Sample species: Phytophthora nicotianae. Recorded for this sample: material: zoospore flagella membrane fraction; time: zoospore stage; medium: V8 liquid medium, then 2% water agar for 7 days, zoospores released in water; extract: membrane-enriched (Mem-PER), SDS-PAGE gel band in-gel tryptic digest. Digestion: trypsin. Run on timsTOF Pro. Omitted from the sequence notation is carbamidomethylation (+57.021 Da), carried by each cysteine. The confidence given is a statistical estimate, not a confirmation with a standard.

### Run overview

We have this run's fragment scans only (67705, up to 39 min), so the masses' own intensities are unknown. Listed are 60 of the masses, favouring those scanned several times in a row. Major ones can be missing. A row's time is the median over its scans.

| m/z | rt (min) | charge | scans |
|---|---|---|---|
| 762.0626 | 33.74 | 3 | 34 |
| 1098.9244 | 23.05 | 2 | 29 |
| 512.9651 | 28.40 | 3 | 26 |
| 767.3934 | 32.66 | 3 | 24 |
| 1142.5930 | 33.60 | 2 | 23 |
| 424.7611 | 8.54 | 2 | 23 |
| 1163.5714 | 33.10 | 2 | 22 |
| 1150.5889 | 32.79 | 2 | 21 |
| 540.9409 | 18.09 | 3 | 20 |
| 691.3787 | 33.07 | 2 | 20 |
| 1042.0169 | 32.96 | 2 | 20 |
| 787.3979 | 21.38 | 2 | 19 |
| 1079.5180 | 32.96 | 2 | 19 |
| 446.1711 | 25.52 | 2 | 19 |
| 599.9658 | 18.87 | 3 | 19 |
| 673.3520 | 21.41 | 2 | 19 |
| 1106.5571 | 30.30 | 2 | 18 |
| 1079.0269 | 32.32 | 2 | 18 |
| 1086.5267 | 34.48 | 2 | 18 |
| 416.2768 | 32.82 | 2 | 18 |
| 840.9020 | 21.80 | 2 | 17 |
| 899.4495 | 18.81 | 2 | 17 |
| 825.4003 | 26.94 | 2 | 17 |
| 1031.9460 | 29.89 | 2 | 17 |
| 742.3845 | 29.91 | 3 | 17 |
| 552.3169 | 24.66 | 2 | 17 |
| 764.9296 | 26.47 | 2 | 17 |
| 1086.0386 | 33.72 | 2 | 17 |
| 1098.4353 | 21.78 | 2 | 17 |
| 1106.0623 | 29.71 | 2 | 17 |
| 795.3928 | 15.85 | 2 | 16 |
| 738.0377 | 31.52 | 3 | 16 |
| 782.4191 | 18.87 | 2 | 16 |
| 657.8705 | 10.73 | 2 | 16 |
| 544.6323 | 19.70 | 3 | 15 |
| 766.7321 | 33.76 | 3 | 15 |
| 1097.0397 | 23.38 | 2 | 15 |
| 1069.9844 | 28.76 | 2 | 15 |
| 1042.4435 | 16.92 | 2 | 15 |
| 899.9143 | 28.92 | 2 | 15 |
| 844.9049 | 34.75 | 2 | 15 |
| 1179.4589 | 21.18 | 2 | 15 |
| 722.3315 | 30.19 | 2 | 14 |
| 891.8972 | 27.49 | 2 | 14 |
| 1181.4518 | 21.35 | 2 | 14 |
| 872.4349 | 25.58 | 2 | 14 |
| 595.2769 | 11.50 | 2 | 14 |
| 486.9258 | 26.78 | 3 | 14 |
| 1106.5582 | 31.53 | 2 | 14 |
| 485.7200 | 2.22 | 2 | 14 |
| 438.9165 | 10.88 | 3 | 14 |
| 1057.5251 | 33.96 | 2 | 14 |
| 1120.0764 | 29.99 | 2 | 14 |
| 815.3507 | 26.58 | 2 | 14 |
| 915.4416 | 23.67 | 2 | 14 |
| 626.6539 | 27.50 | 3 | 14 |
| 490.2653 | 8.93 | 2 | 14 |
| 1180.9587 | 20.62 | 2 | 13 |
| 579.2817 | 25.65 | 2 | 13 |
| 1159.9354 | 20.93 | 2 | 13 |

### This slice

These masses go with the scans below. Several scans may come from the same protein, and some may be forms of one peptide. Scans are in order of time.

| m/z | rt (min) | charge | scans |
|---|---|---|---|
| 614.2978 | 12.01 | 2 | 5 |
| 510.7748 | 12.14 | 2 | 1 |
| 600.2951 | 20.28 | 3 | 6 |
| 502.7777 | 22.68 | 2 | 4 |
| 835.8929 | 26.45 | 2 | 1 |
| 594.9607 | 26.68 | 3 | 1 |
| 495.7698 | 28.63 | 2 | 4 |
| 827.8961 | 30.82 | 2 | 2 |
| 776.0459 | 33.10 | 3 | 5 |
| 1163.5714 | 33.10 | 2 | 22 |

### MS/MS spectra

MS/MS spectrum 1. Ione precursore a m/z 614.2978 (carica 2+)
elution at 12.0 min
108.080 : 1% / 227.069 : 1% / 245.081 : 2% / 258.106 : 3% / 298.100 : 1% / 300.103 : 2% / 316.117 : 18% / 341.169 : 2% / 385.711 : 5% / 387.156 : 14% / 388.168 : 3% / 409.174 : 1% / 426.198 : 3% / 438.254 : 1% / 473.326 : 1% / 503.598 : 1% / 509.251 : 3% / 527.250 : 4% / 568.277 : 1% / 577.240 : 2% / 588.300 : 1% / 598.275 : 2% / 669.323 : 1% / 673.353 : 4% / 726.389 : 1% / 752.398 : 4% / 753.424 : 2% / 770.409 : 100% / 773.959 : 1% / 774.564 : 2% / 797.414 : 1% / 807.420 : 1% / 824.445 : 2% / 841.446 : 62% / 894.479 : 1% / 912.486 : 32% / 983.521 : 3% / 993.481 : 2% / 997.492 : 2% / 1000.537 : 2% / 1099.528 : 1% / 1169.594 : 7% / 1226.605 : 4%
Sequences that fit:
1) [Acetyl]-SDAAAPAQETPK [highly likely]
Assignments:
b2-H2O 227.069
b2 245.081
b3-H2O 298.100
b3 316.117
y7++ 385.711
b4 387.156
internal-PAQET 527.250
y6 673.353
y7-H2O 752.398
y7 770.409
y8 841.446
y9-H2O 894.479
y9 912.486
y10 983.521

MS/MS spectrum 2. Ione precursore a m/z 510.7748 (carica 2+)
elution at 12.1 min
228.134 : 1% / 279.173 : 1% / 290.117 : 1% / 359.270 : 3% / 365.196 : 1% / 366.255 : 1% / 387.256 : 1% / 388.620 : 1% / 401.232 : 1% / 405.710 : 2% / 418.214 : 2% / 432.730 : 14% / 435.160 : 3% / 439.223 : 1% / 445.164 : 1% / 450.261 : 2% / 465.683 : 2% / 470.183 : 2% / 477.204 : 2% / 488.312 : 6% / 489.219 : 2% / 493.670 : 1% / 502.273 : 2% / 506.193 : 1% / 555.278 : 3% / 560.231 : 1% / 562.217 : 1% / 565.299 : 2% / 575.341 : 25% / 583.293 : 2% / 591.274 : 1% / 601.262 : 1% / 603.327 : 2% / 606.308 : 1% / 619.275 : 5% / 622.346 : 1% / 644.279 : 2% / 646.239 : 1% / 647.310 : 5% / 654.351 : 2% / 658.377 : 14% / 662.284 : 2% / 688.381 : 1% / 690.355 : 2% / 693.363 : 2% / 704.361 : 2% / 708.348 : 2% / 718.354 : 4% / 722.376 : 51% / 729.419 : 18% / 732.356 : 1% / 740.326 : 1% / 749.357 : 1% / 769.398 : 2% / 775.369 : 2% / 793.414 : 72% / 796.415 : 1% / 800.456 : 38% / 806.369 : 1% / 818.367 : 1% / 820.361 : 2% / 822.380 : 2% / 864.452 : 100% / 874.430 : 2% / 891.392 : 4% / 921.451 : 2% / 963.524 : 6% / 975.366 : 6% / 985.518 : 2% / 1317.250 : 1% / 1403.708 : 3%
Sequences that fit:
1) GVAAM[Oxidation]SELVK [almost certain]
Assignments:
b3 228.134
y5-H2O++ 279.173
internal-AAM[Oxidation] 290.117
y3 359.270
y8++ 432.730
internal-M[Oxidation]SEL 477.204
y4 488.312
y5 575.341
b7-H2O 644.279
y6-CH4SO 658.377
b7 662.284
y6-H2O 704.361
y6 722.376
y7-CH4SO 729.419
b8 775.369
y7 793.414
y8-CH4SO 800.456
y8 864.452
b9 874.430
y9 963.524

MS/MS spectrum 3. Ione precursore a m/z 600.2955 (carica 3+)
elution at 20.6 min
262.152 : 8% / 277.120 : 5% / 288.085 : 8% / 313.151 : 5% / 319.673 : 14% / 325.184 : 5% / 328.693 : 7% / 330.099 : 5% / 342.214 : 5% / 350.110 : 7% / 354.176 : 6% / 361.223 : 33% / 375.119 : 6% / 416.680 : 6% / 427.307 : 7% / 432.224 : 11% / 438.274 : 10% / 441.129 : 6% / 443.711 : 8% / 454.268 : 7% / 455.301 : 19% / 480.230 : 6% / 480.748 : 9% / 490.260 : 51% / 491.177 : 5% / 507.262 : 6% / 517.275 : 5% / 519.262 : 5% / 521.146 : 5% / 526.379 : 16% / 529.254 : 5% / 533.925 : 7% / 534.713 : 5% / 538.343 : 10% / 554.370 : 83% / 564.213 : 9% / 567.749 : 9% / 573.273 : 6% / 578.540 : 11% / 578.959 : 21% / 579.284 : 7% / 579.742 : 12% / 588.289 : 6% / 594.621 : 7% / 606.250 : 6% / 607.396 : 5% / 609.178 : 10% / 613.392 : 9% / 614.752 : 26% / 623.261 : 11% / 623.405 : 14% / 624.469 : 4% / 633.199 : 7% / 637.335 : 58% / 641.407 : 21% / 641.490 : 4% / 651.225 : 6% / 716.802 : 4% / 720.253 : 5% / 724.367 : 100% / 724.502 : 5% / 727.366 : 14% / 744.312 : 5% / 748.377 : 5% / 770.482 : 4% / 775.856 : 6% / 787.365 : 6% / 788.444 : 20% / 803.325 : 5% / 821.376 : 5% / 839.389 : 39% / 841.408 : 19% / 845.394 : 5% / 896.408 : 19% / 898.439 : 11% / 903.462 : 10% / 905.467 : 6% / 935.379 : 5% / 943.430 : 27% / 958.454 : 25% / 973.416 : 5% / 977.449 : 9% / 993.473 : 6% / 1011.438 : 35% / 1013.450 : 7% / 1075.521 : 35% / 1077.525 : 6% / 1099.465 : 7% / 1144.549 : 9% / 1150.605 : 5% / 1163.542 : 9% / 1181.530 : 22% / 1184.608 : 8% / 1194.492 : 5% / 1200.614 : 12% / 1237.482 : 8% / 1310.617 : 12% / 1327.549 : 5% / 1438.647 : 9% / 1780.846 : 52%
Sequences that fit:
1) KVNLVSM[Oxidation]DGDSFEVSR [almost certain]
Assignments:
y2 262.152
internal-FE 277.120
internal-DGD 288.085
b3-NH3 325.184
b3 342.214
y6-NH3++ 354.176
y3 361.223
internal-DGDS 375.119
a4 427.307
b4-NH3 438.274
b4 455.301
b9++ 480.748
y4 490.260
b10-H2O++ 529.254
b5 554.370
b11-NH3++ 573.273
y10++ 579.742
precursor-NH3+++ 594.621
y11-NH3++ 614.752
y11++ 623.261
y5 637.335
b6 641.407
y6 724.367
b7 788.444
y7-H2O 821.376
y7 839.389
y8 896.408
b8 903.462
y9 1011.438
b10 1075.521
b11-H2O 1144.549
y12-NH3 1327.549
b13 1438.647

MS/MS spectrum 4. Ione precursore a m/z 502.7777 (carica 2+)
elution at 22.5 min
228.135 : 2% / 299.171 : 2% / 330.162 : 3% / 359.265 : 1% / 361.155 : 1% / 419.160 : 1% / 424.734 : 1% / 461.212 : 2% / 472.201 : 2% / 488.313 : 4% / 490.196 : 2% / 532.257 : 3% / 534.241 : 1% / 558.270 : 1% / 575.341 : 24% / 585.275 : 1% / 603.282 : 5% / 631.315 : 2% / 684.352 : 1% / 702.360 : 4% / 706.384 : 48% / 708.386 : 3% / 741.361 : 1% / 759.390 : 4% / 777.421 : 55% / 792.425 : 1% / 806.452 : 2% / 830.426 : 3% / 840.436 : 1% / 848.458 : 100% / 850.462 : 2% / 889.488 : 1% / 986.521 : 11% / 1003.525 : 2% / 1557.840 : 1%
Against scan 2, the neutral mass is about 15.99 Da lighter. Shared peaks include that scan's b3, y3, y4 and y5. Moved by the same mass, divided by the ion's charge: that scan's y6 to 706.384, y7 to 777.421, y8 to 848.458, y8++ to 424.734.
Sequences that fit:
1) GVAAMSELVK [almost certain]
Assignments:
b3 228.135
b4 299.171
y3 359.265
internal-AAMS 361.155
internal-AMSE 419.160
y8++ 424.734
internal-MSEL 461.212
y4 488.313
y5 575.341
y6 706.384
b8-H2O 741.361
y7 777.421
b9-H2O 840.436
y8 848.458

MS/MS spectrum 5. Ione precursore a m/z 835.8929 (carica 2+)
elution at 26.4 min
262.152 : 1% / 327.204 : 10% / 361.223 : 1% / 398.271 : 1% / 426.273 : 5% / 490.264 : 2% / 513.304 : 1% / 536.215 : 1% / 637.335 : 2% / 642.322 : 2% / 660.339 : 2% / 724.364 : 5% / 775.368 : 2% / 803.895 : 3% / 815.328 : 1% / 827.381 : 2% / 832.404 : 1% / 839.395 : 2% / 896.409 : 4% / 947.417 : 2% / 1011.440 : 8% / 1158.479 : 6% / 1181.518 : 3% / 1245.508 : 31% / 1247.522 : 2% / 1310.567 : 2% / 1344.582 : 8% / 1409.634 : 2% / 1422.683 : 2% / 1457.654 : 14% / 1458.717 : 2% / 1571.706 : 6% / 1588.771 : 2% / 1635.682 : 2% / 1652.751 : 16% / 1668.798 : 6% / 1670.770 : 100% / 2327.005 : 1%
Compared with scan 3, this peptide measures about 128.09 Da lighter. Recurring here: scan 3's y2, y3, y4, y5, y6, y7, y8 and y9. Shifted by that mass: scan 3's b4 to 327.204 (b3 here), b5 to 426.273 (b4 here), b6 to 513.304 (b5 here), b7 to 660.339 (b6 here), b8 to 775.368 (b7 here).
Sequences that fit:
1) VNLVSM[Oxidation]DGDSFEVSR [almost certain]
Assignments:
y2 262.152
b3 327.204
y3 361.223
b4 426.273
y4 490.264
b5 513.304
y5 637.335
b6 660.339
y6 724.364
b7 775.368
precursor-CH4SO++ 803.895
precursor-NH3++ 827.381
y7 839.395
y8 896.409
b9 947.417
y9 1011.440
y10 1158.479
b11 1181.518
y11 1245.508
b12 1310.567
y12 1344.582
b13 1409.634
y13 1457.654
y14 1571.706
precursor 1670.770

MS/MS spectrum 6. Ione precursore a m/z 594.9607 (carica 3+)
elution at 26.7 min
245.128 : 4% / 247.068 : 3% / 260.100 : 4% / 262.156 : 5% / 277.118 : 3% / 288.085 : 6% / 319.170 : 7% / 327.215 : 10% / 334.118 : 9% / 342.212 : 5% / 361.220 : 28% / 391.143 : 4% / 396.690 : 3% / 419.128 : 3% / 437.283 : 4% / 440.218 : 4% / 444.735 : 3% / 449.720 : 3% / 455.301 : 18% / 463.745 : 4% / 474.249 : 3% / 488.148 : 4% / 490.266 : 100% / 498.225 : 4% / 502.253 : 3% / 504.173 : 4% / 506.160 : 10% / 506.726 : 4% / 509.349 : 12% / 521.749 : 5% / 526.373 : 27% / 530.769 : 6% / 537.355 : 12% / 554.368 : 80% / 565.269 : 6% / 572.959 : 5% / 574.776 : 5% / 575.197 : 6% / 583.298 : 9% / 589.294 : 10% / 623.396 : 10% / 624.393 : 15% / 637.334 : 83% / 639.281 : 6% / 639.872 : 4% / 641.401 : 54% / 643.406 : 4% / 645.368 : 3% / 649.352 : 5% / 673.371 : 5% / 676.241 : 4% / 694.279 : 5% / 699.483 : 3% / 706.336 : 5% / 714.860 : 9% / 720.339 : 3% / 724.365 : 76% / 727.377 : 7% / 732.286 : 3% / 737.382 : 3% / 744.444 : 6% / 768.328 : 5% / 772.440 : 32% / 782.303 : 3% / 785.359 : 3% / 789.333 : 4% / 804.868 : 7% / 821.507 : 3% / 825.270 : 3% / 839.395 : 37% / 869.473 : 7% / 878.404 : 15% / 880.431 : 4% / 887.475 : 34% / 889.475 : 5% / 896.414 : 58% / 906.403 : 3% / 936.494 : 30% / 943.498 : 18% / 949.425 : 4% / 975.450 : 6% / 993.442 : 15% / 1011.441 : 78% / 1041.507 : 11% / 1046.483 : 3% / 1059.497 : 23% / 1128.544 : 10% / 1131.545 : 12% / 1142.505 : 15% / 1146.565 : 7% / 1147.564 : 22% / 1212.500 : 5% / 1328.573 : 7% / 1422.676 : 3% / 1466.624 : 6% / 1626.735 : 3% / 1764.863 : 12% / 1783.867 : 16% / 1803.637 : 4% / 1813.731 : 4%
Relative to scan 3, this peptide measures about 16.00 Da lighter. Recurring here: scan 3's y2, y3, y4, y5, y6, y7, y8 and y9. Shifted by that mass: that scan's b7 to 772.440, b8 to 887.475, b10 to 1059.497.
Sequences that fit:
1) KVNLVSMDGDSFEVSR [almost certain]
Assignments:
y2-NH3 245.128
y2 262.156
internal-FE 277.118
internal-DGD 288.085
y5++ 319.170
b3 342.212
y3 361.220
internal-MDGD 419.128
b4-H2O 437.283
b4 455.301
b9-H2O++ 463.745
y4 490.266
b10-NH3++ 521.749
a5 526.373
b5 554.368
b11-NH3++ 565.269
precursor-NH3+++ 589.294
b6-H2O 623.396
y5 637.334
b6 641.401
y6 724.365
a7 744.444
b7 772.440
b15++ 804.868
y7 839.395
y8-H2O 878.404
b8 887.475
y8 896.414
y9-H2O 993.442
y9 1011.441
b10-H2O 1041.507
b10 1059.497
b11-H2O 1128.544
b11 1146.565
y11-NH3 1212.500
y12 1328.573
b13 1422.676

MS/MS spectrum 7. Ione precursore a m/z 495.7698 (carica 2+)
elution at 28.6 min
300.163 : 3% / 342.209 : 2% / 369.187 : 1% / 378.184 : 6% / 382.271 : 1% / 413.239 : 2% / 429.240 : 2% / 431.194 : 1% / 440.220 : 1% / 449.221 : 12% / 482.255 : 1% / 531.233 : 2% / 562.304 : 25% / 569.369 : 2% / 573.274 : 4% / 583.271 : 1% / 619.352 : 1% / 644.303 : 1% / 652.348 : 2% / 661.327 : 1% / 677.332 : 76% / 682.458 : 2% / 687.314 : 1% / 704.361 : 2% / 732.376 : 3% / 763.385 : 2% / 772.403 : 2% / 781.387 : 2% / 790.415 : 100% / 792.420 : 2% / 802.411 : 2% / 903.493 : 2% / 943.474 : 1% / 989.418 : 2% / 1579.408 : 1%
Sequences that fit:
1) SLLDLACAK [almost certain]
Assignments:
y3 378.184
internal-LDLA 413.239
b4 429.240
y4 449.221
y5 562.304
y6 677.332
y7-H2O 772.403
y7 790.415
y8 903.493

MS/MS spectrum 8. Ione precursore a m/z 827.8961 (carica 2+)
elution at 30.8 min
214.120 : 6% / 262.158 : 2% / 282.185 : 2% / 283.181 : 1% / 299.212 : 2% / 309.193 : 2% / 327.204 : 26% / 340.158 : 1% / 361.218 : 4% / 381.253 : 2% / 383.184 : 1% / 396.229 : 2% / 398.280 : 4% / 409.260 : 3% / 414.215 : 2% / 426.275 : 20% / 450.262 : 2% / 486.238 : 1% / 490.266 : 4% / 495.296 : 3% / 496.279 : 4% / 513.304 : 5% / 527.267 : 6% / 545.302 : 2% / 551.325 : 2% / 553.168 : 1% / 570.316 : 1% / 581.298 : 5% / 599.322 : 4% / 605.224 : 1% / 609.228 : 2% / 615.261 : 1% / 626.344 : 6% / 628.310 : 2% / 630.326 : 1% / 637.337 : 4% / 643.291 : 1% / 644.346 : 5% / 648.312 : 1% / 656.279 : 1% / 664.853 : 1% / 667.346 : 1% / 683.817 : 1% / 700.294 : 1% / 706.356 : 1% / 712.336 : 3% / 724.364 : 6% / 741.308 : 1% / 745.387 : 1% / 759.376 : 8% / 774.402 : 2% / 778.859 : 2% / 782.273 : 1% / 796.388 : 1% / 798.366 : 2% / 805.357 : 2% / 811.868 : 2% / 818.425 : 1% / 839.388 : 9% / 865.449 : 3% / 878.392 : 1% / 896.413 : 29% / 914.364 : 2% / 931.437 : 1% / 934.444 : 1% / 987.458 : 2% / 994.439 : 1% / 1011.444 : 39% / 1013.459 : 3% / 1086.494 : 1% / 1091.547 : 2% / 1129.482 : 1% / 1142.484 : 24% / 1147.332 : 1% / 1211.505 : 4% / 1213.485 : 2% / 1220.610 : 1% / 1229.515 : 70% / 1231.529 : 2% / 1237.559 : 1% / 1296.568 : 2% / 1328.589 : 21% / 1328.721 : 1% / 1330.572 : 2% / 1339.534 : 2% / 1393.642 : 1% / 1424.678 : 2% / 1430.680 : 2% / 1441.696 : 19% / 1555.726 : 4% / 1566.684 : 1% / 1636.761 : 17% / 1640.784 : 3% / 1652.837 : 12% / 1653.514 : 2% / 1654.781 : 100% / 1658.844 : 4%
Against scan 5, this peptide measures about 15.99 Da lighter. Recurring here: that scan's b5, y3, y4, y5, y6, y7, y8 and y9. Shifted by that mass: scan 5's b6 to 644.346, b7 to 759.376, b9 to 931.437, b13 to 1393.642, y10 to 1142.484.
Sequences that fit:
1) VNLVSMDGDSFEVSR [almost certain]
Assignments:
b2 214.120
a3 299.212
b3-H2O 309.193
b3 327.204
y3 361.218
a4 398.280
b4 426.275
y4 490.266
b5-H2O 495.296
b5-NH3 496.279
b5 513.304
y11++ 615.261
b6-H2O 626.344
y5 637.337
b6 644.346
y12-NH3++ 656.279
y6-H2O 706.356
y13-H2O++ 712.336
y6 724.364
b7 759.376
y7 839.388
y8-H2O 878.392
y8 896.413
b9 931.437
y9 1011.444
y10 1142.484
y11-H2O 1211.505
y11 1229.515
y12 1328.589
b13 1393.642
y14 1555.726
precursor 1654.781

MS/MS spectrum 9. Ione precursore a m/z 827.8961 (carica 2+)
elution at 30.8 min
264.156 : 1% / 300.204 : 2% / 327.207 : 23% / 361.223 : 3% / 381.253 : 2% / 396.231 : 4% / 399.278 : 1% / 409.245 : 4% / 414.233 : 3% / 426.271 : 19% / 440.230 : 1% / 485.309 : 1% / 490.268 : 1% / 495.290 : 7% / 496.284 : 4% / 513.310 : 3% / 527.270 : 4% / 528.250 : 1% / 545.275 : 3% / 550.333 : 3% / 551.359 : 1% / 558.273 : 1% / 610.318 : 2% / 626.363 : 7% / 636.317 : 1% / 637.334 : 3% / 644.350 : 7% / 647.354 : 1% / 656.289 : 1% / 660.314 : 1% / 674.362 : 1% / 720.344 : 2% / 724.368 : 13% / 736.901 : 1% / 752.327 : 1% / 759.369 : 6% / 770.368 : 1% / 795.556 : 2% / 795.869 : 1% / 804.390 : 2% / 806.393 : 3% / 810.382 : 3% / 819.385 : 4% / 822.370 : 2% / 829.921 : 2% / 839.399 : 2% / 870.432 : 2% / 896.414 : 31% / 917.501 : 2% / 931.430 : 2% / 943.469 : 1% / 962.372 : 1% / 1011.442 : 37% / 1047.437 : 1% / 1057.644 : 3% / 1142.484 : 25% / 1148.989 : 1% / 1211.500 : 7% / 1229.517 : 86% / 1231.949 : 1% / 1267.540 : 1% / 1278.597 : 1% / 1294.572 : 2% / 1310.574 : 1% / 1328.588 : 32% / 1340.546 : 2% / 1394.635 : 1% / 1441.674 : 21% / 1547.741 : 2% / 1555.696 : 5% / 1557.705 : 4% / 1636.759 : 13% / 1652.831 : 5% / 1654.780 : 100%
The same precursor as scan 8 and at about the same time. Recurring here: scan 8's y6, y7, y8, y9, y10, y11, y12 and y14.
Sequences that fit:
1) VNLVSMDGDSFEVSR [almost certain]
Assignments:
b3 327.207
y3 361.223
b4-NH3 409.245
b4 426.271
a5 485.309
y4 490.268
b5-H2O 495.290
b5-NH3 496.284
b5 513.310
y5 637.334
b6 644.350
y12-NH3++ 656.289
y6 724.368
b7 759.369
precursor-NH3++ 819.385
y7-NH3 822.370
y7 839.399
y8 896.414
b9 931.430
y9 1011.442
y10 1142.484
y11-H2O 1211.500
y11 1229.517
b12 1294.572
y12-H2O 1310.574
y12 1328.588
y13 1441.674
y14 1555.696
precursor 1654.780

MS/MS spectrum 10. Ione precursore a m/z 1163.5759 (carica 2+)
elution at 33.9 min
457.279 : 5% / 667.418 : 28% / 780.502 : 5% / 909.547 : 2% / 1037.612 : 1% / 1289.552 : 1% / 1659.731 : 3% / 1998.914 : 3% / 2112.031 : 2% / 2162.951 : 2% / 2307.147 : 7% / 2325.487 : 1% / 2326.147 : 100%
Sequences that fit:
1) TLISDDADDDEVQEIPLPNVK [highly likely]
Assignments:
y4 457.279
y6 667.418
y7 780.502
y8 909.547
y9 1037.612
b12 1289.552
b15 1659.731
y18 1998.914
y19 2112.031
precursor 2326.147

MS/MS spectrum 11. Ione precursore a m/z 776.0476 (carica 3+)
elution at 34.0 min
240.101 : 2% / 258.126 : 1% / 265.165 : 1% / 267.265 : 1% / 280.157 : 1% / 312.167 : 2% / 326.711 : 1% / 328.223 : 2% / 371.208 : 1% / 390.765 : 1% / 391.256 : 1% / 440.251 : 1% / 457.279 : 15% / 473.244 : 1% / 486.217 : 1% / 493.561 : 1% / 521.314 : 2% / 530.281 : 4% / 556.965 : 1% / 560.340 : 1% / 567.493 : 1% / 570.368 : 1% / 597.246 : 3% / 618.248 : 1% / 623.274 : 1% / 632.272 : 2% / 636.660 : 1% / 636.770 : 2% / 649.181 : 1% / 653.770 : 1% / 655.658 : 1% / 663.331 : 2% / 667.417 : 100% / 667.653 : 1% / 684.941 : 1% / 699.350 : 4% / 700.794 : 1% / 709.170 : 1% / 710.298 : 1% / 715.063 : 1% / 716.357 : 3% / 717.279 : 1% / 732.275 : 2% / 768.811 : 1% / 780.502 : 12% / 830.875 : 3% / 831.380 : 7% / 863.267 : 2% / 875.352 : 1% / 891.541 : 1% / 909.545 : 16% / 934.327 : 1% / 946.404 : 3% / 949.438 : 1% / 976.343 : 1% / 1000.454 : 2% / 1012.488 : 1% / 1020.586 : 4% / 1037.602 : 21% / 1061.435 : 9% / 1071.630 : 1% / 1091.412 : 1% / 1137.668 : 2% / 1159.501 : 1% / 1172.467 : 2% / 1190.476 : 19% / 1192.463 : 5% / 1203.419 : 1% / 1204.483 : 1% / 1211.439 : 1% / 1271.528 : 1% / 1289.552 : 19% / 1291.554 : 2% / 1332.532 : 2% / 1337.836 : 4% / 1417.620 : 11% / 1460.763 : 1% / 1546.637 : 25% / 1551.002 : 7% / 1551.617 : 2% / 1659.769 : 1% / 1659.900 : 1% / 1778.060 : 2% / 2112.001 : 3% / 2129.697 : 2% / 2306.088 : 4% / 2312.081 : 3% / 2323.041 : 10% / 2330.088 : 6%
The same neutral mass as scan 10, in a different charge state and at about the same time. The peaks in common include that scan's b12, y4, y6, y7, y8, y9 and y19.
Sequences that fit:
1) TLISDDADDDEVQEIPLPNVK [almost certain]
Assignments:
b3 328.223
y4-NH3 440.251
y4 457.279
internal-PLPNV 521.314
b5 530.281
y5 570.368
y6 667.417
b7 716.357
y7 780.502
b8 831.380
y8-H2O 891.541
y8 909.545
b9 946.404
y9-NH3 1020.586
y9 1037.602
b10 1061.435
b11-H2O 1172.467
b11 1190.476
b12-H2O 1271.528
b12 1289.552
b13 1417.620
b14 1546.637
y19 2112.001

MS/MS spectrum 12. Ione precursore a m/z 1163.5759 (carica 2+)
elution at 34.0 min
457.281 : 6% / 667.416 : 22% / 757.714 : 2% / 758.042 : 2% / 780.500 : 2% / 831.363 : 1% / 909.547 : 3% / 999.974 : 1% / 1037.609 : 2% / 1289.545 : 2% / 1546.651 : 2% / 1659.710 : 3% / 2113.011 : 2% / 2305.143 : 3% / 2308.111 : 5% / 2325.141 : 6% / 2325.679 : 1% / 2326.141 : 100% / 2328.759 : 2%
Same precursor as scan 10 and at about the same time. Recurring here: that scan's b12, b15, y4, y6, y7, y8 and y9.
Sequences that fit:
1) TLISDDADDDEVQEIPLPNVK [highly likely]
Assignments:
y4 457.281
y6 667.416
y7 780.500
b8 831.363
y8 909.547
y18++ 999.974
y9 1037.609
b12 1289.545
b14 1546.651
b15 1659.710
precursor 2326.141

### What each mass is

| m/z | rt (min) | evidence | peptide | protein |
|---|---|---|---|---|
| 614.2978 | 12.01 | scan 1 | [Acetyl]-SDAAAPAQETPK | S-phase kinase-associated protein 1A (W2IX16) |
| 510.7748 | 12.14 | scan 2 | GVAAM[Oxidation]SELVK | S-phase kinase-associated protein 1A (W2IX16) |
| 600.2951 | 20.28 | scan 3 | KVNLVSM[Oxidation]DGDSFEVSR | S-phase kinase-associated protein 1A (W2IX16) |
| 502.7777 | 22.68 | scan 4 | GVAAMSELVK | S-phase kinase-associated protein 1A (W2IX16) |
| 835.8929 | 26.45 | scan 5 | VNLVSM[Oxidation]DGDSFEVSR | S-phase kinase-associated protein 1A (W2IX16) |
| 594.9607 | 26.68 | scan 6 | KVNLVSMDGDSFEVSR | S-phase kinase-associated protein 1A (W2IX16) |
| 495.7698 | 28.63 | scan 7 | SLLDLACAK | S-phase kinase-associated protein 1A (W2IX16) |
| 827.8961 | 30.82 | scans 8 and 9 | VNLVSMDGDSFEVSR | S-phase kinase-associated protein 1A (W2IX16) |
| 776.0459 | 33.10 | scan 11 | TLISDDADDDEVQEIPLPNVK | S-phase kinase-associated protein 1A (W2IX16) |
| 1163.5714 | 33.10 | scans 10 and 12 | TLISDDADDDEVQEIPLPNVK | S-phase kinase-associated protein 1A (W2IX16) |

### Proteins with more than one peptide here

- Scans 1, 2, 3, 4, 5, 6, 7, 8, 9, 10, 11 and 12: 6 peptides of S-phase kinase-associated protein 1A (L914_09762, W2IX16). These scans cover residues 2-13, 20-66 and 130-138 of its 179 residues.